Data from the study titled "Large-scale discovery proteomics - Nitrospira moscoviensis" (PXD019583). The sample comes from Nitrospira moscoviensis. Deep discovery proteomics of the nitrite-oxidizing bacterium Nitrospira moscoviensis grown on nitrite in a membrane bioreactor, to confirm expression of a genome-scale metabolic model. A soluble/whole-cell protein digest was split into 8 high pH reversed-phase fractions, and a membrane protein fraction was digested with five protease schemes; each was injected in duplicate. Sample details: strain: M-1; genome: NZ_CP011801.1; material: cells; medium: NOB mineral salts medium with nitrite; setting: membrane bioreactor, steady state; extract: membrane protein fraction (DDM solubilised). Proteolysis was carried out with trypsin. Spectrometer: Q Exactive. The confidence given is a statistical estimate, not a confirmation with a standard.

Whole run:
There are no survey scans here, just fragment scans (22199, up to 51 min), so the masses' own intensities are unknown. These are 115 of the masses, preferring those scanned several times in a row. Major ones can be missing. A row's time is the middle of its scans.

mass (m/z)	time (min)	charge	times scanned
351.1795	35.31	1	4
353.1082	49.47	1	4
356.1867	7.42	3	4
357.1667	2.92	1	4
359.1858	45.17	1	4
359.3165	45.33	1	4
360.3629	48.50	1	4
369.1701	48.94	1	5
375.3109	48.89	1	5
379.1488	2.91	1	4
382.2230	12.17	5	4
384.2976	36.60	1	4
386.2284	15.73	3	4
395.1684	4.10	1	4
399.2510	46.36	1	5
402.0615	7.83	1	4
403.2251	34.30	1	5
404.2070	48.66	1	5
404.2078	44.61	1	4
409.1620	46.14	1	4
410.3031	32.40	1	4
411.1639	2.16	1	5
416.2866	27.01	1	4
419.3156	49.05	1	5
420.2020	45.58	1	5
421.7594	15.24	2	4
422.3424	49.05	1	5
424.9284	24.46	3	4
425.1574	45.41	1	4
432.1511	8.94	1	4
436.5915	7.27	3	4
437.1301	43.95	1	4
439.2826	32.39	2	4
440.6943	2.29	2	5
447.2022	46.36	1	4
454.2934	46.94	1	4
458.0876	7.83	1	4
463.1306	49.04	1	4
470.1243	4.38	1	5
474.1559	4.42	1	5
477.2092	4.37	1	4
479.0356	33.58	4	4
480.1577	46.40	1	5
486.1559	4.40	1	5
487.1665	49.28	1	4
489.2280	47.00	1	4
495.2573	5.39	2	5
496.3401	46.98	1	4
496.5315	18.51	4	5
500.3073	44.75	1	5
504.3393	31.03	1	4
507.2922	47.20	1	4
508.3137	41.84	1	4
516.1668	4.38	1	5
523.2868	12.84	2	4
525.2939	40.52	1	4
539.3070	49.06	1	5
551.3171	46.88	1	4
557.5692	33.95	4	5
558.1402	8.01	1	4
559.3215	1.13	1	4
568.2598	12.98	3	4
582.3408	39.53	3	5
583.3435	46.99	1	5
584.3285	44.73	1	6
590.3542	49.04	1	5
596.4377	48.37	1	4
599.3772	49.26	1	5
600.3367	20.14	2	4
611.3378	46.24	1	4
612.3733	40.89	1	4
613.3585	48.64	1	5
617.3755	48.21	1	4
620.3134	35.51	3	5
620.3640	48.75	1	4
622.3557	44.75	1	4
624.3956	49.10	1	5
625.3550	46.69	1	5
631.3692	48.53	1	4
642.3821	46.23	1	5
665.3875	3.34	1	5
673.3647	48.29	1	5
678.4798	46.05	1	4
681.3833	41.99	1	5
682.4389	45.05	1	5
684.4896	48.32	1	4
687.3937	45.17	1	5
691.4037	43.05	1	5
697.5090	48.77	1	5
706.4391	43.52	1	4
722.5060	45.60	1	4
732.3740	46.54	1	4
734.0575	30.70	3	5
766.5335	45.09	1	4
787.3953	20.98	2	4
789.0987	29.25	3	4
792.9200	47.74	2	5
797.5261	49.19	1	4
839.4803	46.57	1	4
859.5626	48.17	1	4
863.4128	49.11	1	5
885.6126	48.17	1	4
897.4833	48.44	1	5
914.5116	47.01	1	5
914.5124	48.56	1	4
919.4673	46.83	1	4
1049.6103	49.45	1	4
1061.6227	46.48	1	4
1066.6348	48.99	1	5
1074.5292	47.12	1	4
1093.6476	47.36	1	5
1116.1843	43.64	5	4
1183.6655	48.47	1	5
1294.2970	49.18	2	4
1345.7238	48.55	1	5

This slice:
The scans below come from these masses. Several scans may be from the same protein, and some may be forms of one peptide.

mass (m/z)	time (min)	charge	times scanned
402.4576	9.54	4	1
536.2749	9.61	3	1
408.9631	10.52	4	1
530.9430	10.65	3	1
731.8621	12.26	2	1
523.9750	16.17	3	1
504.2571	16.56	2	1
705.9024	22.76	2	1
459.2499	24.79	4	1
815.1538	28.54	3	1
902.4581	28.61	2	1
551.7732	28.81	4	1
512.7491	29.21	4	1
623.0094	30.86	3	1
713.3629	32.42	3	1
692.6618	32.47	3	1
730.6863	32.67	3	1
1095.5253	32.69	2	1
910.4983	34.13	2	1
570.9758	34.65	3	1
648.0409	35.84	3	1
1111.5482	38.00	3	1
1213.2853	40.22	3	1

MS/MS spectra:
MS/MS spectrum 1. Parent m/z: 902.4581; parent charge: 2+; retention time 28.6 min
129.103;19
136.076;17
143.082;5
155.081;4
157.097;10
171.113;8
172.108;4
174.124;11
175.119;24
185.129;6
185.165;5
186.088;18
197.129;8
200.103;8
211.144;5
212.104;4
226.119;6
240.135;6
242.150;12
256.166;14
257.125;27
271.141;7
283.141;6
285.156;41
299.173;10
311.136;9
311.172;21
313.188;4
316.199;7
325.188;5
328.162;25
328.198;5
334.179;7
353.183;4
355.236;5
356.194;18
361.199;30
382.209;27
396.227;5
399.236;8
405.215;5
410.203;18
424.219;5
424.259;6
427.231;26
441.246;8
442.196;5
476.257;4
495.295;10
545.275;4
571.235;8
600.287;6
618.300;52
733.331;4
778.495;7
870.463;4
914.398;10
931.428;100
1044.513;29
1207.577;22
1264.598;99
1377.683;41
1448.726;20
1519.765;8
Peptide candidates: {"VGQAAIGYIPTDQEWR": "firm"}
Source protein: Putative Nitrite oxidoreductase, beta subunit (NITMOv2_4533, A0A0K2GJX9)
Fragment annotation:
| m/z | ion |
|---|---|
| 175.119 | y1 |
| 361.199 | y2 |
| 618.300 | y4 |
| 733.331 | y5 |
| 931.428 | y7 |
| 1044.513 | y8 |
| 1207.577 | y9 |
| 1264.598 | y10 |
| 1377.683 | y11 |
| 1448.726 | y12 |
| 1519.765 | y13 |
| 157.097 | b2 |
| 285.156 | b3 |
| 356.194 | b4 |
| 427.231 | b5 |
| 600.287 | y4-18 |
| 914.398 | y7-17 |
| 410.203 | b5-17 |
| 129.103 | a2 |
| 328.198 | a4 |
| 399.236 | a5 |
| 143.082 | internal AA |
| 171.113 | internal IG |
| 172.108 | internal QA-28 |
| 185.129 | internal AI |
| 186.088 | internal GQ |
| 200.103 | internal QA |
| 211.144 | internal IP |
| 242.150 | internal AIG |
| 256.166 | internal AAI |
| 257.125 | internal GQA |
| 271.141 | internal QAA |
| 313.188 | internal AAIG |
| 328.162 | internal GQAA |
| 334.179 | internal IGY |
| 405.215 | internal AIGY |
| 442.196 | internal PTDQ |
| 571.235 | internal PTDQE |
| 136.076 | imm(Y) |

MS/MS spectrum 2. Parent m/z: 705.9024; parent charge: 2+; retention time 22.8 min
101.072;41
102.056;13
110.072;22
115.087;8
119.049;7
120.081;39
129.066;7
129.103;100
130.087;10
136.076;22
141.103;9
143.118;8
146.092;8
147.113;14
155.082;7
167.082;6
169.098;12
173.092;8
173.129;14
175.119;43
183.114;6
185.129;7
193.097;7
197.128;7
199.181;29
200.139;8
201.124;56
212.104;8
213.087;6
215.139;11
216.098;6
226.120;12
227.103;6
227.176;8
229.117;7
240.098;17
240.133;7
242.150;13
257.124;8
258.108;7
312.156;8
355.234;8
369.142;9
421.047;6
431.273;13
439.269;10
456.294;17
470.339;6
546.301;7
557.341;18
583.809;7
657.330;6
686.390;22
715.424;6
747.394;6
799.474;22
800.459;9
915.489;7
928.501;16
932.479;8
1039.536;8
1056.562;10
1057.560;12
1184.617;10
Peptide candidates: {"LIQQELETPIAR": "firm"}
Source protein: Chaperone protein ClpB (clpB, A0A0K2GCG7)
Fragment annotation:
| m/z | ion |
|---|---|
| 175.119 | y1 |
| 456.294 | y4 |
| 557.341 | y5 |
| 686.390 | y6 |
| 799.474 | y7 |
| 928.501 | y8 |
| 1056.562 | y9 |
| 1184.617 | y10 |
| 227.176 | b2 |
| 355.234 | b3 |
| 439.269 | y4-17 |
| 1039.536 | y9-17 |
| 583.809 | y10-18^2+ |
| 199.181 | a2 |
| 101.072 | imm(Q) |
| 102.056 | imm(E) |
| 1057.560 | y9 isotope |

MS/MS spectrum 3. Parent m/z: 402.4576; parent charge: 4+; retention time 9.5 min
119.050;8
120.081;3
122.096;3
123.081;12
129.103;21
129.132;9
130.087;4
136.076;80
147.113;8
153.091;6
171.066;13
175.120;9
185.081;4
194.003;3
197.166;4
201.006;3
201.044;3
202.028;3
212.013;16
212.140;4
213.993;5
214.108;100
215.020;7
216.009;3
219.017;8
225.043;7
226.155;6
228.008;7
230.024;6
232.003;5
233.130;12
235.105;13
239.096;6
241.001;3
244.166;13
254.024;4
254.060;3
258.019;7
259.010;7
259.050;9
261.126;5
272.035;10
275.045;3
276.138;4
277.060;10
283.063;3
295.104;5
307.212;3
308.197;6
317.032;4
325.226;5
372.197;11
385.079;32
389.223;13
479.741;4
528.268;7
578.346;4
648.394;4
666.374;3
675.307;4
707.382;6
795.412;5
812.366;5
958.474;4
Peptide candidates: {"KM(ox)LYPYEERHPK": "firm"}
Source protein: Putative Nitrite oxidoreductase, beta subunit (NITMOv2_4533, A0A0K2GJX9)
Fragment annotation:
| m/z | ion |
|---|---|
| 147.113 | y1 |
| 244.166 | y2 |
| 666.374 | y5 |
| 795.412 | y6 |
| 958.474 | y7 |
| 479.741 | y7^2+ |
| 528.268 | y8^2+ |
| 276.138 | b2 |
| 389.223 | b3 |
| 129.103 | y1-18 |
| 130.087 | y1-17 |
| 226.155 | y2-18 |
| 212.140 | b2-64 |
| 325.226 | b3-64 |
| 372.197 | b3-17 |
| 675.307 | internal PYEER |
| 812.366 | internal PYEERH |
| 136.076 | imm(Y) |

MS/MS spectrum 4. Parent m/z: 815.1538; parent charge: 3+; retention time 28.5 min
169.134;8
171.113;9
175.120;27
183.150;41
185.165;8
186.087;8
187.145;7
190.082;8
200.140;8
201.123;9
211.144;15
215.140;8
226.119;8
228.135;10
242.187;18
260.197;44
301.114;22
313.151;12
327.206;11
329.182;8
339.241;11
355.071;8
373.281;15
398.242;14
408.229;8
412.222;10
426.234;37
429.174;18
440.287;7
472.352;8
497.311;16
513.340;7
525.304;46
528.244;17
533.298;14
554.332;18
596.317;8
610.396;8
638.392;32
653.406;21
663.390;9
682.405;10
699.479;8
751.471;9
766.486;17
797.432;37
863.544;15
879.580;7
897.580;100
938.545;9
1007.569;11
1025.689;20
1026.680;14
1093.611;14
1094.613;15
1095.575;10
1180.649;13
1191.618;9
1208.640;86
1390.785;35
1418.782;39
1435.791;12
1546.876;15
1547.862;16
Peptide candidates: {"DGQQVLRPLSNPIKPTGGLVILK": "firm"}
Source protein: Dihydroxy-acid dehydratase (ilvD, A0A0K2GGT9)
Fragment annotation:
| m/z | ion |
|---|---|
| 260.197 | y2 |
| 373.281 | y3 |
| 187.145 | y3^2+ |
| 472.352 | y4 |
| 699.479 | y7 |
| 897.580 | y9 |
| 513.340 | y10^2+ |
| 301.114 | b3 |
| 429.174 | b4 |
| 528.244 | b5 |
| 797.432 | b7 |
| 1007.569 | b9 |
| 1208.640 | b11 |
| 1418.782 | b13 |
| 1546.876 | b14 |
| 242.187 | y2-18 |
| 440.287 | y9-18^2+ |
| 766.486 | y15-18^2+ |
| 1191.618 | b11-17 |
| 596.317 | b11-17^2+ |
| 1180.649 | a11 |
| 1390.785 | a13 |
| 171.113 | internal GL |
| 183.150 | internal PL-28 |
| 186.087 | internal GQ |
| 200.140 | internal QV-28 |
| 201.123 | internal LS |
| 211.144 | internal PL |
| 228.135 | internal QV |
| 313.151 | internal PTGG |
| 327.206 | internal KPT |
| 329.182 | internal TGGL |
| 339.241 | internal PIK |
| 412.222 | internal PLSN |
| 426.234 | internal PTGGL |
| 525.304 | internal PTGGLV |

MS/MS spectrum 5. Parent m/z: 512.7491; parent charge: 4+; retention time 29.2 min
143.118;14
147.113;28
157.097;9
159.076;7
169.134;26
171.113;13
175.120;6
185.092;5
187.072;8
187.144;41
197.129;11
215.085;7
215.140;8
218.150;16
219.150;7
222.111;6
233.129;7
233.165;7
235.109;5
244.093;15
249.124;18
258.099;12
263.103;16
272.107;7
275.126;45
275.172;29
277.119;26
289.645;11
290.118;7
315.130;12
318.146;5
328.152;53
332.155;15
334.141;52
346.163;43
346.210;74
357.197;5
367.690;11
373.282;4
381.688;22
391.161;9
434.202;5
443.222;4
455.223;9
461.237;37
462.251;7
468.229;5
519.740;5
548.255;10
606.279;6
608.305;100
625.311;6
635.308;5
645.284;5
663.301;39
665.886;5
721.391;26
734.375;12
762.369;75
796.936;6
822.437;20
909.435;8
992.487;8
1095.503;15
Peptide candidates: {"HHAPYGVFEGMTIFDAGAK": "firm"}
Source protein: Putative Nitrite oxidoreductase, beta subunit (NITMOv2_4533, A0A0K2GJX9)
Fragment annotation:
| m/z | ion |
|---|---|
| 147.113 | y1 |
| 218.150 | y2 |
| 275.172 | y3 |
| 346.210 | y4 |
| 461.237 | y5 |
| 608.305 | y6 |
| 721.391 | y7 |
| 822.437 | y8 |
| 275.126 | b2 |
| 346.163 | b3 |
| 222.111 | b4^2+ |
| 606.279 | b5 |
| 663.301 | b6 |
| 332.155 | b6^2+ |
| 762.369 | b7 |
| 381.688 | b7^2+ |
| 909.435 | b8 |
| 455.223 | b8^2+ |
| 519.740 | b9^2+ |
| 1095.503 | b10 |
| 548.255 | b10^2+ |
| 992.487 | y10-18 |
| 328.152 | b3-18 |
| 645.284 | b6-18 |
| 635.308 | a6 |
| 734.375 | a7 |
| 157.097 | internal GV |
| 159.076 | internal EG-28 |
| 187.072 | internal EG |
| 187.144 | internal TI-28 |
| 197.129 | internal TI-18 |
| 215.140 | internal TI |
| 235.109 | internal FD-28 |
| 244.093 | internal DAG |
| 249.124 | internal FE-28 |
| 263.103 | internal FD |
| 272.107 | internal GMT-18 |
| 277.119 | internal FE |
| 290.118 | internal GMT |
| 315.130 | internal DAGA |
| 318.146 | internal PYG |
| 334.141 | internal FEG |
| 391.161 | internal FDAG |

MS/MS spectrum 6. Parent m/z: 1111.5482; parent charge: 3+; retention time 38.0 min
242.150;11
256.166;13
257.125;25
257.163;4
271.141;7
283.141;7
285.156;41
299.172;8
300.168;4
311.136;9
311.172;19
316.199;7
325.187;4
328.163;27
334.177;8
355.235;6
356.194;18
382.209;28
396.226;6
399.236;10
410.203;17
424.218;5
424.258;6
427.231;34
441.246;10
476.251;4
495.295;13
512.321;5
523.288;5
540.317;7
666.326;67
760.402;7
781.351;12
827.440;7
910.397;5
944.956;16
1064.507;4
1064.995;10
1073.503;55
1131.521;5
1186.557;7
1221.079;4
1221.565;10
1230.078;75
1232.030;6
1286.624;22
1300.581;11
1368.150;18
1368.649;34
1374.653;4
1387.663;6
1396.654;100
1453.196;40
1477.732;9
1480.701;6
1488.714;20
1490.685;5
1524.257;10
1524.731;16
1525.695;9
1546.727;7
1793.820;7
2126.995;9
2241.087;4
Peptide candidates: {"VGQAAIGYIPTDQEWRFVNIYEDTATSMR with an M+1 precursor": "firm"}
Source protein: Putative Nitrite oxidoreductase, beta subunit (NITMOv2_4533, A0A0K2GJX9)
Fragment annotation:
| m/z | ion |
|---|---|
| 283.141 | y5^2+ |
| 666.326 | y6 |
| 781.351 | y7 |
| 910.397 | y8 |
| 1186.557 | y10 |
| 1300.581 | y11 |
| 1546.727 | y13 |
| 944.956 | y15^2+ |
| 1073.503 | y17^2+ |
| 1230.078 | y20^2+ |
| 1286.624 | y21^2+ |
| 1368.150 | y22^2+ |
| 1396.654 | y23^2+ |
| 1453.196 | y24^2+ |
| 1488.714 | y25^2+ |
| 1524.257 | y26^2+ |
| 285.156 | b3 |
| 356.194 | b4 |
| 427.231 | b5 |
| 540.317 | b6 |
| 760.402 | b8 |
| 1064.507 | y17-18^2+ |
| 1064.995 | y17-17^2+ |
| 1221.079 | y20-18^2+ |
| 1221.565 | y20-17^2+ |
| 1387.663 | y23-18^2+ |
| 410.203 | b5-17 |
| 523.288 | b6-17 |
| 257.163 | a3 |
| 399.236 | a5 |
| 512.321 | a6 |
| 242.150 | internal AIG |
| 256.166 | internal AAI |
| 257.125 | internal GQA |
| 271.141 | internal QAA |
| 328.163 | internal GQAA |
| 334.177 | internal IGY |
| 1368.649 | y22^2+ isotope |

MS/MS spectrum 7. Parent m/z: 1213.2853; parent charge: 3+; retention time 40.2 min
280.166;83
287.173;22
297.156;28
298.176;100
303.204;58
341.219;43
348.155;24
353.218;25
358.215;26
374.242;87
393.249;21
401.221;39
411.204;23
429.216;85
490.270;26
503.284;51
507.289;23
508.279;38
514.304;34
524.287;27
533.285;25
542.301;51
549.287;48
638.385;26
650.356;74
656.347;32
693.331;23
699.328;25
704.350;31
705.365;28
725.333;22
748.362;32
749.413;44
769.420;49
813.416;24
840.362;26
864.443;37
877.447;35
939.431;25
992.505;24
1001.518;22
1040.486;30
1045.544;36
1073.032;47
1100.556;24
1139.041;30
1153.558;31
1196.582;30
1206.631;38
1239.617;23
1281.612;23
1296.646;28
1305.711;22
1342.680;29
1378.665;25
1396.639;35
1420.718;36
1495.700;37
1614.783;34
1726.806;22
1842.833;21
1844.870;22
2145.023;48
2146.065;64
Peptide candidates: {"LNLPSLMLYGGSIMPGTFQGHDVTIQDVFEAVGK with an M+3 precursor": "good"}
Source protein: Dihydroxy-acid dehydratase (ilvD, A0A0K2GGT9)
Fragment annotation:
| m/z | ion |
|---|---|
| 303.204 | y3 |
| 374.242 | y4 |
| 503.284 | y5 |
| 650.356 | y6 |
| 749.413 | y7 |
| 864.443 | y8 |
| 992.505 | y9 |
| 1206.631 | y11 |
| 1305.711 | y12 |
| 1420.718 | y13 |
| 1614.783 | y15 |
| 2145.023 | y20 |
| 1073.032 | y20^2+ |
| 341.219 | b3 |
| 638.385 | b6 |
| 769.420 | b7 |
| 507.289 | b5-18 |
| 508.279 | b5-17 |
| 280.166 | internal LPS-18 |
| 298.176 | internal LPS |
| 348.155 | internal FEA |
| 358.215 | internal LML |
| 429.216 | internal PSLM |
| 542.301 | internal PSLML |
| 705.365 | internal PSLMLY |

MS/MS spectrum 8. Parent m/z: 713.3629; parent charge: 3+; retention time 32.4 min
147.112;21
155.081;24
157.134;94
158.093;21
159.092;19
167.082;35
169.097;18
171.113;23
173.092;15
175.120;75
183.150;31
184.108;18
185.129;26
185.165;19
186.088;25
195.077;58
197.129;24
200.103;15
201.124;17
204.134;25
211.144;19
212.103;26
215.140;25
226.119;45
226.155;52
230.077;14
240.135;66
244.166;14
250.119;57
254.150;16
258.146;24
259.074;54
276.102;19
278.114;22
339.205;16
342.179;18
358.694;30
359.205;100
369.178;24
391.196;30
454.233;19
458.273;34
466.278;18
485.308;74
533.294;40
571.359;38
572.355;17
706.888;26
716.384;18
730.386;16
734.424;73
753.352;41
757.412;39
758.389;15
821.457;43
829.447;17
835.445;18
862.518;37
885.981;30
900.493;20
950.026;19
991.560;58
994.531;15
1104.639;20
Peptide candidates: {"QM(ox)FGPGVDNAIEKYLVPSR with an M+1 precursor": "good", "QM(ox)FGPGVDN(deam)AIEKYLVPSR": "speculative"}
Source protein: Putative Nitrite oxidoreductase, beta subunit (NITMOv2_4533, A0A0K2GJX9)
Fragment annotation (best match):
| m/z | ion |
|---|---|
| 175.120 | y1 |
| 359.205 | y3 |
| 458.273 | y4 |
| 571.359 | y5 |
| 734.424 | y6 |
| 862.518 | y7 |
| 991.560 | y8 |
| 1104.639 | y9 |
| 829.447 | y15^2+ |
| 276.102 | b2 |
| 158.093 | y1-17 |
| 342.179 | y3-17 |
| 212.103 | b2-64 |
| 259.074 | b2-17 |
| 254.150 | internal PGV |
| 369.178 | internal PGVD |

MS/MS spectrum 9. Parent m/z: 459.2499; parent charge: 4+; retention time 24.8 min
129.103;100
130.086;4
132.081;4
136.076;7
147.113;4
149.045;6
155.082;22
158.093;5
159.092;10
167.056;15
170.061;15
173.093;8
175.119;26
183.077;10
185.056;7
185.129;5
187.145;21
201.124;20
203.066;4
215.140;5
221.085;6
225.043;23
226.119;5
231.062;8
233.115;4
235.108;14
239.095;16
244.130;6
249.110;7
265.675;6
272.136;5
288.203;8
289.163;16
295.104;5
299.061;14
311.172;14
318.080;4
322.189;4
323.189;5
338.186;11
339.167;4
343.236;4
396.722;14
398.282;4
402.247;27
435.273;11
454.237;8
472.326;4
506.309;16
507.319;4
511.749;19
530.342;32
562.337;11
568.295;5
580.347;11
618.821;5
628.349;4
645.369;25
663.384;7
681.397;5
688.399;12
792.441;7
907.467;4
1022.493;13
Peptide candidates: {"EAGVKLTIDDFDKINR": "firm"}
Source protein: Dihydroxy-acid dehydratase (ilvD, A0A0K2GGT9)
Fragment annotation:
| m/z | ion |
|---|---|
| 175.119 | y1 |
| 289.163 | y2 |
| 402.247 | y3 |
| 530.342 | y4 |
| 265.675 | y4^2+ |
| 645.369 | y5 |
| 323.189 | y5^2+ |
| 792.441 | y6 |
| 396.722 | y6^2+ |
| 907.467 | y7 |
| 454.237 | y7^2+ |
| 1022.493 | y8 |
| 511.749 | y8^2+ |
| 568.295 | y9^2+ |
| 618.821 | y10^2+ |
| 158.093 | y1-17 |
| 272.136 | y2-17 |
| 628.349 | y5-17 |
| 183.077 | b2-18 |
| 339.167 | b4-18 |
| 580.347 | b6-18 |
| 681.397 | b7-18 |
| 173.093 | a2 |
| 343.236 | internal KLT |

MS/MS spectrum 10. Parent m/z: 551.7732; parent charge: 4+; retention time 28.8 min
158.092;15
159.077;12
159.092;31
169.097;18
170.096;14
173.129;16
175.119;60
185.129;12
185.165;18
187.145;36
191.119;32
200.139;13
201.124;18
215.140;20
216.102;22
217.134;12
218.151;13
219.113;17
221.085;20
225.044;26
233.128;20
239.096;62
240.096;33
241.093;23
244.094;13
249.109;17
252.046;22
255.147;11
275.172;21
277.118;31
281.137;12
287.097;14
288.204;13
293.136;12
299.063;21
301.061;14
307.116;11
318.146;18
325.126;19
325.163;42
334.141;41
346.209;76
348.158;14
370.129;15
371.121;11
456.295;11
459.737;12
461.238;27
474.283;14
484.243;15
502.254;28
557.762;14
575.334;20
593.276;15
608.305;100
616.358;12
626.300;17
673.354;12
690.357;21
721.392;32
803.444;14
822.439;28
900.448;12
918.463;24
Relative to scan 5, the neutral mass is about 156.10 Da heavier. The peaks in common include scan 5's y2, y3, y4, y5, y6, y7 and y8. Shifted by that mass, divided by the ion's charge: that scan's b3 to 502.254 (b4 here), b7 to 918.463 (b8 here), b7^2+ to 459.737 (b8^2+ here), b10^2+ to 626.300 (b11^2+ here).
Peptide candidates: {"(fo)-KHHAPYGVFEGMTIFDAGAK": "fair", "K(fo)HHAPYGVFEGMTIFDAGAK": "speculative"}
Source protein: Putative Nitrite oxidoreductase, beta subunit (NITMOv2_4533, A0A0K2GJX9), if the peptide is right
Fragment annotation (best match):
| m/z | ion |
|---|---|
| 218.151 | y2 |
| 275.172 | y3 |
| 346.209 | y4 |
| 461.238 | y5 |
| 608.305 | y6 |
| 721.392 | y7 |
| 822.439 | y8 |
| 502.254 | b4 |
| 918.463 | b8 |
| 459.737 | b8^2+ |
| 626.300 | b11^2+ |
| 200.139 | y2-18 |
| 201.124 | y2-17 |
| 484.243 | b4-18 |
| 900.448 | b8-18 |
| 244.094 | internal DAG |
| 318.146 | internal PYG |
| 334.141 | internal FEG |

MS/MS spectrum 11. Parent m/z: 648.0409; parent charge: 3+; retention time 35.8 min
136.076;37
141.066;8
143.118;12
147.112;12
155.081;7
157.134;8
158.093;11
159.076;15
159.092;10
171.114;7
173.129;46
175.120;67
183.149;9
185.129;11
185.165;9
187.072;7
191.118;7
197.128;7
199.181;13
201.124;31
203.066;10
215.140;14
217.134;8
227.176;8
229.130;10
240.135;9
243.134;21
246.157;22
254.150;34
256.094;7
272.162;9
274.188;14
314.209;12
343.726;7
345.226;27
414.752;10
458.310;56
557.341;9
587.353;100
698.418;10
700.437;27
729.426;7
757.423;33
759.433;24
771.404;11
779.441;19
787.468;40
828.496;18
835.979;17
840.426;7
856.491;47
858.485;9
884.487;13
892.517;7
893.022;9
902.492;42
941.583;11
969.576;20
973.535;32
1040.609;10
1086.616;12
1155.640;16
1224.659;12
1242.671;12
Peptide candidates: {"ASLISREVIADSIELVAR": "firm"}
Source protein: Dihydroxy-acid dehydratase (ilvD, A0A0K2GGT9)
Fragment annotation:
| m/z | ion |
|---|---|
| 175.120 | y1 |
| 246.157 | y2 |
| 345.226 | y3 |
| 458.310 | y4 |
| 587.353 | y5 |
| 700.437 | y6 |
| 787.468 | y7 |
| 902.492 | y8 |
| 973.535 | y9 |
| 1086.616 | y10 |
| 779.441 | y14^2+ |
| 835.979 | y15^2+ |
| 892.517 | y16^2+ |
| 159.076 | b2 |
| 272.162 | b3 |
| 757.423 | b7 |
| 856.491 | b8 |
| 969.576 | b9 |
| 1040.609 | b10 |
| 1155.640 | b11 |
| 1242.671 | b12 |
| 158.093 | y1-17 |
| 229.130 | y2-17 |
| 141.066 | b2-18 |
| 254.150 | b3-18 |
| 1224.659 | b12-18 |
| 729.426 | a7 |
| 828.496 | a8 |
| 941.583 | a9 |
| 143.118 | internal VA-28 |
| 157.134 | internal IA-28 |
| 171.114 | internal VA |
| 173.129 | internal SL-28 |
| 185.129 | internal IA |
| 187.072 | internal AD |
| 199.181 | internal LI-28 |
| 201.124 | internal SL |
| 203.066 | internal DS |
| 215.140 | internal IE-28 |
| 227.176 | internal LI |
| 243.134 | internal IE |
| 314.209 | internal SLI |
| 893.022 | y16^2+ isotope |

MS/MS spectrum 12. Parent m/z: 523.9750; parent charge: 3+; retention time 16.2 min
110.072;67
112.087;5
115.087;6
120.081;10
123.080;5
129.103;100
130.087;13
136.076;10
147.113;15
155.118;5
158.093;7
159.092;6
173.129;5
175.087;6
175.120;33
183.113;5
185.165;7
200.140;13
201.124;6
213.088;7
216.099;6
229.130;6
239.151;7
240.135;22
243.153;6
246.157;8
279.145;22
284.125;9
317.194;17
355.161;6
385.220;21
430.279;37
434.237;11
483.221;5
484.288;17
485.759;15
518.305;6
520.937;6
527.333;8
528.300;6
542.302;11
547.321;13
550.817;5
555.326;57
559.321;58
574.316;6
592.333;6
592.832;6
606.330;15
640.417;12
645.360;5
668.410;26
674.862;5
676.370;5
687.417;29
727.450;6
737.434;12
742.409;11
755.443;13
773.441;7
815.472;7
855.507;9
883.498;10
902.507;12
Peptide candidates: {"RLDVALSQKEIAAR": "firm"}
Source protein: Dihydroxy-acid dehydratase (ilvD, A0A0K2GGT9)
Fragment annotation:
| m/z | ion |
|---|---|
| 175.120 | y1 |
| 246.157 | y2 |
| 317.194 | y3 |
| 430.279 | y4 |
| 559.321 | y5 |
| 687.417 | y6 |
| 815.472 | y7 |
| 902.507 | y8 |
| 385.220 | b3 |
| 484.288 | b4 |
| 555.326 | b5 |
| 668.410 | b6 |
| 755.443 | b7 |
| 883.498 | b8 |
| 158.093 | y1-17 |
| 229.130 | y2-17 |
| 737.434 | b7-18 |
| 527.333 | a5 |
| 640.417 | a6 |
| 727.450 | a7 |
| 855.507 | a8 |
| 518.305 | p-17^3+ |
| 173.129 | internal LS-28 |
| 183.113 | internal LS-18 |
| 201.124 | internal LS |
| 216.099 | internal SQ |
| 112.087 | imm(R-17) |

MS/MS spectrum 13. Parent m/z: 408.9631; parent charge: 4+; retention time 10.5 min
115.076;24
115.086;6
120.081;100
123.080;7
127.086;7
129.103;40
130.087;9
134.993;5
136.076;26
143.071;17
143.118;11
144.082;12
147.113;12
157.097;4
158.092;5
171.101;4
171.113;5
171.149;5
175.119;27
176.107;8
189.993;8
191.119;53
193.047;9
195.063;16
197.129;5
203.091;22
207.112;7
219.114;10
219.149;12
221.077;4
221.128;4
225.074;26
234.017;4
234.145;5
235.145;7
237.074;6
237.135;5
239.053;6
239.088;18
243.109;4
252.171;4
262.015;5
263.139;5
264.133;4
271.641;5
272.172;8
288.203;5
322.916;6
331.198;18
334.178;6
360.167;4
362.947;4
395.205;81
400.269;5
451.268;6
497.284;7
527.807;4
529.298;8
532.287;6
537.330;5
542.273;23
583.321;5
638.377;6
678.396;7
Peptide candidates: {"(ac)-KMLYPYEERHPK": "fair", "K(ac)MLYPYEERHPK": "speculative"}
Source protein: Putative Nitrite oxidoreductase, beta subunit (NITMOv2_4533, A0A0K2GJX9), if the peptide is right
Fragment annotation (best match):
| m/z | ion |
|---|---|
| 147.113 | y1 |
| 191.119 | y3^2+ |
| 537.330 | y4 |
| 171.113 | b1 |
| 129.103 | y1-18 |
| 130.087 | y1-17 |
| 143.118 | a1 |
| 136.076 | imm(Y) |

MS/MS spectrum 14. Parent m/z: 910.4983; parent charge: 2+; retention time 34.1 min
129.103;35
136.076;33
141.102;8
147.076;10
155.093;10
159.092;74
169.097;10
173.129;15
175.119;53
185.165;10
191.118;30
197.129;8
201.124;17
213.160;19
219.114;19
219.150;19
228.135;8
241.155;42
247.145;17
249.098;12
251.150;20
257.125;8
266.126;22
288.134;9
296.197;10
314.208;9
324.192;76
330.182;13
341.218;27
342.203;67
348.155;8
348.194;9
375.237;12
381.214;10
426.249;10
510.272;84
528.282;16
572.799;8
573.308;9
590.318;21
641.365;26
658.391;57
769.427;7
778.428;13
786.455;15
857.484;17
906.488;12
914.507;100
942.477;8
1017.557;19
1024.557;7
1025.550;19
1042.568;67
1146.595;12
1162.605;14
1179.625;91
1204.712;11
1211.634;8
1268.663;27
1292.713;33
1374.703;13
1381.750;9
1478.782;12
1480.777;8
Peptide candidates: unassigned

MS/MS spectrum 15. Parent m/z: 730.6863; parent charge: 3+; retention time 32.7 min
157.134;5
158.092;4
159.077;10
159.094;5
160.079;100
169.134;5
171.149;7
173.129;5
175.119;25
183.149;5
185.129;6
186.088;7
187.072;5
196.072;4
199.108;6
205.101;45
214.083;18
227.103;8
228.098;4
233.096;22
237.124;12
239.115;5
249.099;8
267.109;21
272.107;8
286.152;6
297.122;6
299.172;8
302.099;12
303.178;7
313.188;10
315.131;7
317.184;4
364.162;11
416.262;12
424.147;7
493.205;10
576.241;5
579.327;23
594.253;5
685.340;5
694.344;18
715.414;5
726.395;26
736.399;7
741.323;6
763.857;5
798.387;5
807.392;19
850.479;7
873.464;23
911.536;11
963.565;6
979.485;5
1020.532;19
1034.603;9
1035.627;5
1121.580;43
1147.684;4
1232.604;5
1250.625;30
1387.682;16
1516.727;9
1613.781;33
Peptide candidates: {"MTGSSLPEHETFFFYLQR": "firm"}
Source protein: Putative Nitrite oxidoreductase, beta subunit (NITMOv2_4533, A0A0K2GJX9)
Fragment annotation:
| m/z | ion |
|---|---|
| 175.119 | y1 |
| 303.178 | y2 |
| 416.262 | y3 |
| 579.327 | y4 |
| 726.395 | y5 |
| 873.464 | y6 |
| 1020.532 | y7 |
| 1121.580 | y8 |
| 1250.625 | y9 |
| 1387.682 | y10 |
| 694.344 | y10^2+ |
| 1516.727 | y11 |
| 1613.781 | y12 |
| 807.392 | y12^2+ |
| 979.485 | y16^2+ |
| 233.096 | b2 |
| 158.092 | y1-17 |
| 286.152 | y2-17 |
| 1232.604 | y9-18 |
| 685.340 | y10-18^2+ |
| 798.387 | y12-18^2+ |
| 272.107 | b3-18 |
| 205.101 | a2 |
| 159.077 | internal TG |
| 199.108 | internal PE-28 |
| 227.103 | internal PE |
| 239.115 | internal EH-28 |
| 249.099 | internal EH-18 |
| 267.109 | internal EH |
| 364.162 | internal PEH |
| 493.205 | internal PEHE |
| 594.253 | internal PEHET |
| 741.323 | internal PEHETF |

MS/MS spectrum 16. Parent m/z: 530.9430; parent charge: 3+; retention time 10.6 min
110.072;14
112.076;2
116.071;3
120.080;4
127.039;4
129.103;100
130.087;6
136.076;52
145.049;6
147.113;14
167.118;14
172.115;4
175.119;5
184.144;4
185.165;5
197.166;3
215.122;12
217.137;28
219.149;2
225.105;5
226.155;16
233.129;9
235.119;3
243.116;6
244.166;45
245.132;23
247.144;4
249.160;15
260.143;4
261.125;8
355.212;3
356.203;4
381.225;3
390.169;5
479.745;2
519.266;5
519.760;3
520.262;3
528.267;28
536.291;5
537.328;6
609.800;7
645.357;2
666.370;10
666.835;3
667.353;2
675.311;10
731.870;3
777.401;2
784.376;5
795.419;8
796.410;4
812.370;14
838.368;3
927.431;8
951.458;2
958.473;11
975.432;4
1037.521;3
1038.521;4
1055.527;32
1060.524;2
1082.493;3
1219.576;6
Against scan 3, this peptide measures about 15.99 Da lighter. Shared peaks include scan 3's y1, y2, y5, y6, y7, y7^2+ and y8^2+. Moved by the same mass: that scan's b2 to 260.143.
Peptide candidates: {"KMLYPYEERHPK": "firm"}
Source protein: Putative Nitrite oxidoreductase, beta subunit (NITMOv2_4533, A0A0K2GJX9)
Fragment annotation:
| m/z | ion |
|---|---|
| 147.113 | y1 |
| 244.166 | y2 |
| 381.225 | y3 |
| 537.328 | y4 |
| 666.370 | y5 |
| 795.419 | y6 |
| 958.473 | y7 |
| 479.745 | y7^2+ |
| 1055.527 | y8 |
| 528.267 | y8^2+ |
| 609.800 | y9^2+ |
| 731.870 | y11^2+ |
| 260.143 | b2 |
| 536.291 | b4 |
| 796.410 | b6 |
| 129.103 | y1-18 |
| 130.087 | y1-17 |
| 226.155 | y2-18 |
| 777.401 | y6-18 |
| 1037.521 | y8-18 |
| 519.760 | y8-17^2+ |
| 243.116 | b2-17 |
| 355.212 | b3-18 |
| 356.203 | b3-17 |
| 519.266 | b4-17 |
| 217.137 | internal ML-28 |
| 233.129 | internal YP-28 |
| 235.119 | internal HP |
| 245.132 | internal ML |
| 261.125 | internal YP |
| 390.169 | internal PYE |
| 520.262 | internal ERHP |
| 675.311 | internal PYEER |
| 812.370 | internal PYEERH |
| 110.072 | imm(H) |
| 136.076 | imm(Y) |
| 1038.521 | y8-18 isotope |

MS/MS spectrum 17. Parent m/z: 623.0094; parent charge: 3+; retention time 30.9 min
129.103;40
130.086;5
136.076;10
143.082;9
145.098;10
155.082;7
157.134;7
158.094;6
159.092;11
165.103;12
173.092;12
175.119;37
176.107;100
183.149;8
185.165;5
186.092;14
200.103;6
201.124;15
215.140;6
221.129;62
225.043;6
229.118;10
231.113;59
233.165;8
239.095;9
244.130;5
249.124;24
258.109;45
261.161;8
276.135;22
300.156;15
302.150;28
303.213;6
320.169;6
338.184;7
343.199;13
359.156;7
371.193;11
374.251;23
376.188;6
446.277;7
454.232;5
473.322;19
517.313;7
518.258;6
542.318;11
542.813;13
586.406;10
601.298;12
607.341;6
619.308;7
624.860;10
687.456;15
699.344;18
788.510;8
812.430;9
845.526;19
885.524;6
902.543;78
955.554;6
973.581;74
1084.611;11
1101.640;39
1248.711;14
Peptide candidates: {"FTAADLFQAGGTTLVAKR": "firm"}
Source protein: Dihydroxy-acid dehydratase (ilvD, A0A0K2GGT9)
Fragment annotation:
| m/z | ion |
|---|---|
| 175.119 | y1 |
| 303.213 | y2 |
| 374.251 | y3 |
| 473.322 | y4 |
| 586.406 | y5 |
| 687.456 | y6 |
| 788.510 | y7 |
| 845.526 | y8 |
| 902.543 | y9 |
| 973.581 | y10 |
| 1101.640 | y11 |
| 1248.711 | y12 |
| 624.860 | y12^2+ |
| 249.124 | b2 |
| 619.308 | b6 |
| 158.094 | y1-17 |
| 885.524 | y9-17 |
| 1084.611 | y11-17 |
| 542.318 | y11-18^2+ |
| 542.813 | y11-17^2+ |
| 231.113 | b2-18 |
| 302.150 | b3-18 |
| 601.298 | b6-18 |
| 221.129 | a2 |
| 143.082 | internal AA |
| 145.098 | internal TA-28 |
| 155.082 | internal TA-18 |
| 173.092 | internal TA |
| 200.103 | internal QA |
| 201.124 | internal DL-28 |
| 215.140 | internal TL |
| 229.118 | internal DL |
| 233.165 | internal LF-28 |
| 244.130 | internal TAA |
| 258.109 | internal AAD |
| 261.161 | internal LF |
| 276.135 | internal FQ |
| 300.156 | internal ADL |
| 359.156 | internal TAAD |
| 371.193 | internal AADL |
| 376.188 | internal DLF |

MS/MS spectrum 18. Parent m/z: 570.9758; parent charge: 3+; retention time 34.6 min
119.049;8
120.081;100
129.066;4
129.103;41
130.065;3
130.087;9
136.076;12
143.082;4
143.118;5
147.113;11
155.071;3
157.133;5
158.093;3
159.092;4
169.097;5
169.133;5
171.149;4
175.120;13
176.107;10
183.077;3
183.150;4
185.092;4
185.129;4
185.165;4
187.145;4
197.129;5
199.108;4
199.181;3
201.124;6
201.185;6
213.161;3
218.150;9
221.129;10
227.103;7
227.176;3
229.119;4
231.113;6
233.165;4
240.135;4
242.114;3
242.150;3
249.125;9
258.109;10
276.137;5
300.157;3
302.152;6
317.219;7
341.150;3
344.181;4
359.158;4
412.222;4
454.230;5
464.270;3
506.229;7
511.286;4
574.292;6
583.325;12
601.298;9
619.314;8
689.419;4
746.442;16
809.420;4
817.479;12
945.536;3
Against scan 17, the neutral mass is about 156.10 Da lighter. Shared peaks include scan 17's b2 and b6. Moved by the same mass: that scan's y2 to 147.113 (y1 here), y3 to 218.150 (y2 here), y4 to 317.219 (y3 here), y8 to 689.419 (y7 here), y9 to 746.442 (y8 here).
Peptide candidates: {"FTAADLFQAGGTTLVAK": "firm"}
Source protein: Dihydroxy-acid dehydratase (ilvD, A0A0K2GGT9)
Fragment annotation:
| m/z | ion |
|---|---|
| 147.113 | y1 |
| 218.150 | y2 |
| 317.219 | y3 |
| 689.419 | y7 |
| 746.442 | y8 |
| 817.479 | y9 |
| 945.536 | y10 |
| 249.125 | b2 |
| 506.229 | b5 |
| 619.314 | b6 |
| 129.103 | y1-18 |
| 130.087 | y1-17 |
| 201.124 | y2-17 |
| 464.270 | y10-18^2+ |
| 231.113 | b2-18 |
| 302.152 | b3-18 |
| 601.298 | b6-18 |
| 221.129 | a2 |
| 129.066 | internal AG |
| 143.082 | internal AA |
| 185.165 | internal LV-28 |
| 213.161 | internal LV |
| 229.119 | internal DL |
| 258.109 | internal AAD |
| 276.137 | internal FQ |
| 300.157 | internal ADL |
| 359.158 | internal TAAD |
| 120.081 | imm(F) |

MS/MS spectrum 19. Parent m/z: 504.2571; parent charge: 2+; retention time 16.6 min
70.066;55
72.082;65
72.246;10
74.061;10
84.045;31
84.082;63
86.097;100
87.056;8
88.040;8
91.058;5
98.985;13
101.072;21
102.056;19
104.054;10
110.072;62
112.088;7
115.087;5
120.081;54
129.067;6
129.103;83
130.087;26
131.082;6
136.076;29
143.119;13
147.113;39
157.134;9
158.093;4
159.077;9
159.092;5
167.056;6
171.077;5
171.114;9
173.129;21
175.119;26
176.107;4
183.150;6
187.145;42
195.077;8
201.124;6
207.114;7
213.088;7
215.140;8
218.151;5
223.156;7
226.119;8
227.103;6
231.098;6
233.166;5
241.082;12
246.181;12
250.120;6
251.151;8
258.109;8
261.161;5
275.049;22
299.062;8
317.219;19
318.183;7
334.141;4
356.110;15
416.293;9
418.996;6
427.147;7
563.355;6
Peptide candidates: {"EEDAFVAVK": "firm"}
Source protein: Dihydroxy-acid dehydratase (ilvD, A0A0K2GGT9)
Fragment annotation:
| m/z | ion |
|---|---|
| 147.113 | y1 |
| 246.181 | y2 |
| 317.219 | y3 |
| 563.355 | y5 |
| 129.103 | y1-18 |
| 130.087 | y1-17 |
| 241.082 | b2-18 |
| 356.110 | b3-18 |
| 427.147 | b4-18 |
| 102.056 | a1 |
| 231.098 | a2 |
| 318.183 | internal AFV |
| 334.141 | internal DAF |
| 72.082 | imm(V) |
| 84.045 | imm(E-18) |
| 84.082 | imm(K-17) |
| 88.040 | imm(D) |
| 120.081 | imm(F) |

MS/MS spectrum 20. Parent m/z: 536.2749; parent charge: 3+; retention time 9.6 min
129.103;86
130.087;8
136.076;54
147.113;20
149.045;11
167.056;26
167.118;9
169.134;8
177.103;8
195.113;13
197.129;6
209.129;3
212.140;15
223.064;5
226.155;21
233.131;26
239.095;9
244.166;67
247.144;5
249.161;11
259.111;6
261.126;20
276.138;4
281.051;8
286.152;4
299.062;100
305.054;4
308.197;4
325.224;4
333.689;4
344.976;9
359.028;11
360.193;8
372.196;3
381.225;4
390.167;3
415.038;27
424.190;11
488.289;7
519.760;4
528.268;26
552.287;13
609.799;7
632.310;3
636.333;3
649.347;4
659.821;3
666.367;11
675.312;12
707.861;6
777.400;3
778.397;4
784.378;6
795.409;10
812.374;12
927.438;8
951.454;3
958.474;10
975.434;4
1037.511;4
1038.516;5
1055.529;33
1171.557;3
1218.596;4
Same neutral mass as scan 3, in a different charge state and at about the same time. The peaks in common include that scan's b2, y1, y2, y5, y6, y7 and y8^2+.
Peptide candidates: {"KM(ox)LYPYEERHPK": "firm"}
Source protein: Putative Nitrite oxidoreductase, beta subunit (NITMOv2_4533, A0A0K2GJX9)
Fragment annotation:
| m/z | ion |
|---|---|
| 147.113 | y1 |
| 244.166 | y2 |
| 381.225 | y3 |
| 666.367 | y5 |
| 333.689 | y5^2+ |
| 795.409 | y6 |
| 958.474 | y7 |
| 1055.529 | y8 |
| 528.268 | y8^2+ |
| 1218.596 | y9 |
| 609.799 | y9^2+ |
| 276.138 | b2 |
| 195.113 | b3^2+ |
| 552.287 | b4 |
| 129.103 | y1-18 |
| 130.087 | y1-17 |
| 226.155 | y2-18 |
| 777.400 | y6-18 |
| 1037.511 | y8-18 |
| 519.760 | y8-17^2+ |
| 212.140 | b2-64 |
| 259.111 | b2-17 |
| 325.224 | b3-64 |
| 372.196 | b3-17 |
| 488.289 | b4-64 |
| 632.310 | b5-17 |
| 390.167 | internal PYE |
| 424.190 | internal M(ox)LY |
| 675.312 | internal PYEER |
| 812.374 | internal PYEERH |
| 136.076 | imm(Y) |

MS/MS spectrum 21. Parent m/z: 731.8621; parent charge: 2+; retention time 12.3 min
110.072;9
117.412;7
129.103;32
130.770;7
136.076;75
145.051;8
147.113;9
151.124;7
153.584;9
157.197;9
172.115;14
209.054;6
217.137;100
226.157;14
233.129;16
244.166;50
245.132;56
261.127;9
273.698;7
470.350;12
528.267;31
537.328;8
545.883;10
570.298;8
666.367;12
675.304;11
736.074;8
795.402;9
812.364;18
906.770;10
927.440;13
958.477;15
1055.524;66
Relative to scan 16, the neutral mass is about 128.10 Da lighter. Shared peaks include scan 16's y1, y2, y4, y5, y6, y7, y8 and y8^2+.
Peptide candidates: {"MLYPYEERHPK": "firm"}
Source protein: Putative Nitrite oxidoreductase, beta subunit (NITMOv2_4533, A0A0K2GJX9)
Fragment annotation:
| m/z | ion |
|---|---|
| 147.113 | y1 |
| 244.166 | y2 |
| 537.328 | y4 |
| 666.367 | y5 |
| 795.402 | y6 |
| 958.477 | y7 |
| 1055.524 | y8 |
| 528.267 | y8^2+ |
| 245.132 | b2 |
| 129.103 | y1-18 |
| 226.157 | y2-18 |
| 217.137 | a2 |
| 812.364 | internal PYEERH |
| 110.072 | imm(H) |
| 136.076 | imm(Y) |

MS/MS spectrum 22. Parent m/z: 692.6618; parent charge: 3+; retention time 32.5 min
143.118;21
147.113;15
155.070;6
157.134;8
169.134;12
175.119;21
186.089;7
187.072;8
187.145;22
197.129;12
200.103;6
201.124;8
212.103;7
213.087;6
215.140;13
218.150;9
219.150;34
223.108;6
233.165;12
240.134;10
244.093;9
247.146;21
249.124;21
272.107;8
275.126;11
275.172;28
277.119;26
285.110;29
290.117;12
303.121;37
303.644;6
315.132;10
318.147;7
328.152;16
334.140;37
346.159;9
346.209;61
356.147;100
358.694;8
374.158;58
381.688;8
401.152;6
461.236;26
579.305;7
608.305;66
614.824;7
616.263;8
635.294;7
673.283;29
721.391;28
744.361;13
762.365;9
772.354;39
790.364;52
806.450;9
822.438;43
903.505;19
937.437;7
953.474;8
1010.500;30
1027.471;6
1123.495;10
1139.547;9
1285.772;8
Against scan 5, the neutral mass is about 28.00 Da heavier. Recurring here: that scan's y1, y2, y3, y4, y5, y6, y7 and y8. Shifted by that mass: scan 5's b2 to 303.121, b3 to 374.158, b7 to 790.364, b8 to 937.437, b10 to 1123.495.
Peptide candidates: {"(fo)-HHAPYGVFEGMTIFDAGAK": "good"}
Source protein: Putative Nitrite oxidoreductase, beta subunit (NITMOv2_4533, A0A0K2GJX9)
Fragment annotation:
| m/z | ion |
|---|---|
| 147.113 | y1 |
| 218.150 | y2 |
| 275.172 | y3 |
| 346.209 | y4 |
| 461.236 | y5 |
| 608.305 | y6 |
| 721.391 | y7 |
| 822.438 | y8 |
| 953.474 | y9 |
| 1010.500 | y10 |
| 1139.547 | y11 |
| 303.121 | b2 |
| 374.158 | b3 |
| 790.364 | b7 |
| 937.437 | b8 |
| 1123.495 | b10 |
| 201.124 | y2-17 |
| 635.294 | y12-17^2+ |
| 285.110 | b2-18 |
| 356.147 | b3-18 |
| 616.263 | b5-18 |
| 673.283 | b6-18 |
| 772.354 | b7-18 |
| 275.126 | a2 |
| 346.159 | a3 |
| 762.365 | a7 |
| 187.072 | internal EG |
| 187.145 | internal TI-28 |
| 197.129 | internal TI-18 |
| 200.103 | internal AGA |
| 215.140 | internal TI |
| 219.150 | internal VF-28 |
| 244.093 | internal DAG |
| 247.146 | internal VF |
| 249.124 | internal FE-28 |
| 272.107 | internal GMT-18 |
| 277.119 | internal FE |
| 290.117 | internal GMT |
| 315.132 | internal DAGA |
| 318.147 | internal PYG |
| 334.140 | internal FEG |

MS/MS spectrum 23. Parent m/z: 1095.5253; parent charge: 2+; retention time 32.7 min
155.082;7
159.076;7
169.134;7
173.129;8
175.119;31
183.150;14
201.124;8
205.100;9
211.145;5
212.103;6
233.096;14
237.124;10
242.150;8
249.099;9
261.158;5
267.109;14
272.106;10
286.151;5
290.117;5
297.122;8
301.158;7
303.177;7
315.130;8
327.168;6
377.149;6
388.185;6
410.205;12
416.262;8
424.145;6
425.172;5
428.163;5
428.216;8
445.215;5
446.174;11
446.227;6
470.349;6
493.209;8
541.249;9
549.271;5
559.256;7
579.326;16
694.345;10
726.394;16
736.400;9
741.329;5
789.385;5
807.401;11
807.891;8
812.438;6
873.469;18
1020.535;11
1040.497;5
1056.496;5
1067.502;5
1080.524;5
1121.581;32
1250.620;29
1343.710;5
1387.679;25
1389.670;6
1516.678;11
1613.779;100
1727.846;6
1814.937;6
The same neutral mass as scan 15, at another charge and at about the same time. Recurring here: that scan's y5, y6, y7, y8, y9, y10, y10^2+ and y12.
Peptide candidates: {"MTGSSLPEHETFFFYLQR": "firm"}
Source protein: Putative Nitrite oxidoreductase, beta subunit (NITMOv2_4533, A0A0K2GJX9)
Fragment annotation:
| m/z | ion |
|---|---|
| 175.119 | y1 |
| 303.177 | y2 |
| 416.262 | y3 |
| 579.326 | y4 |
| 726.394 | y5 |
| 873.469 | y6 |
| 1020.535 | y7 |
| 1121.581 | y8 |
| 1250.620 | y9 |
| 1387.679 | y10 |
| 694.345 | y10^2+ |
| 1613.779 | y12 |
| 233.096 | b2 |
| 290.117 | b3 |
| 377.149 | b4 |
| 286.151 | y2-17 |
| 272.106 | b3-18 |
| 446.174 | b5-18 |
| 559.256 | b6-18 |
| 205.100 | a2 |
| 159.076 | internal TG |
| 173.129 | internal SL-28 |
| 183.150 | internal LP-28 |
| 201.124 | internal SL |
| 211.145 | internal LP |
| 242.150 | internal LQ |
| 249.099 | internal EH-18 |
| 267.109 | internal EH |

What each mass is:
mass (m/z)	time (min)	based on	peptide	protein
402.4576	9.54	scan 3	KM(ox)LYPYEERHPK	Putative Nitrite oxidoreductase, beta subunit (A0A0K2GJX9)
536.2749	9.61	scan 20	KM(ox)LYPYEERHPK	Putative Nitrite oxidoreductase, beta subunit (A0A0K2GJX9)
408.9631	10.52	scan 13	(ac)-KMLYPYEERHPK (uncertain)	Putative Nitrite oxidoreductase, beta subunit (A0A0K2GJX9), if the peptide is right
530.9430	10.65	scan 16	KMLYPYEERHPK	Putative Nitrite oxidoreductase, beta subunit (A0A0K2GJX9)
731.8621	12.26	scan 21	MLYPYEERHPK	Putative Nitrite oxidoreductase, beta subunit (A0A0K2GJX9)
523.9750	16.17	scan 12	RLDVALSQKEIAAR	ilvD
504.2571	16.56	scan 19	EEDAFVAVK	ilvD
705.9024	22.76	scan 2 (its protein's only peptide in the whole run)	LIQQELETPIAR	clpB (rests on one peptide)
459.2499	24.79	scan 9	EAGVKLTIDDFDKINR	ilvD
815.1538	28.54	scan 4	DGQQVLRPLSNPIKPTGGLVILK	ilvD
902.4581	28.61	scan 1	VGQAAIGYIPTDQEWR	Putative Nitrite oxidoreductase, beta subunit (A0A0K2GJX9)
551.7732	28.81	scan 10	(fo)-KHHAPYGVFEGMTIFDAGAK (uncertain)	Putative Nitrite oxidoreductase, beta subunit (A0A0K2GJX9), if the peptide is right
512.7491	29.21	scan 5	HHAPYGVFEGMTIFDAGAK	Putative Nitrite oxidoreductase, beta subunit (A0A0K2GJX9)
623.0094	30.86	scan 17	FTAADLFQAGGTTLVAKR	ilvD
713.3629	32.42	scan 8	QM(ox)FGPGVDNAIEKYLVPSR with an M+1 precursor	Putative Nitrite oxidoreductase, beta subunit (A0A0K2GJX9)
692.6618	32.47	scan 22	(fo)-HHAPYGVFEGMTIFDAGAK	Putative Nitrite oxidoreductase, beta subunit (A0A0K2GJX9)
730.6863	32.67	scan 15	MTGSSLPEHETFFFYLQR	Putative Nitrite oxidoreductase, beta subunit (A0A0K2GJX9)
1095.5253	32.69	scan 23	MTGSSLPEHETFFFYLQR	Putative Nitrite oxidoreductase, beta subunit (A0A0K2GJX9)
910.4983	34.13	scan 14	unassigned	-
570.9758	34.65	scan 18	FTAADLFQAGGTTLVAK	ilvD
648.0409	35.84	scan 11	ASLISREVIADSIELVAR	ilvD
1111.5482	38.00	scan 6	VGQAAIGYIPTDQEWRFVNIYEDTATSMR with an M+1 precursor	Putative Nitrite oxidoreductase, beta subunit (A0A0K2GJX9)
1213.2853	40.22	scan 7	LNLPSLMLYGGSIMPGTFQGHDVTIQDVFEAVGK with an M+3 precursor	ilvD

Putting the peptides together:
- Scans 1, 3, 5, 6, 8, 15, 16, 20, 21, 22 and 23: 7 peptides of Putative Nitrite oxidoreductase, beta subunit (NITMOv2_4533, A0A0K2GJX9). These scans cover residues 12-23, 101-148, 167-184 and 337-355 of its 429 residues. Scans 10 and 13 may belong here too.
- Scans 4, 7, 9, 11, 12, 17, 18 and 19: 8 peptides of Dihydroxy-acid dehydratase (ilvD, A0A0K2GGT9). These scans cover residues 95-112, 139-172, 286-301, 315-332, 362-384, 414-422 and 511-524 of its 557 residues.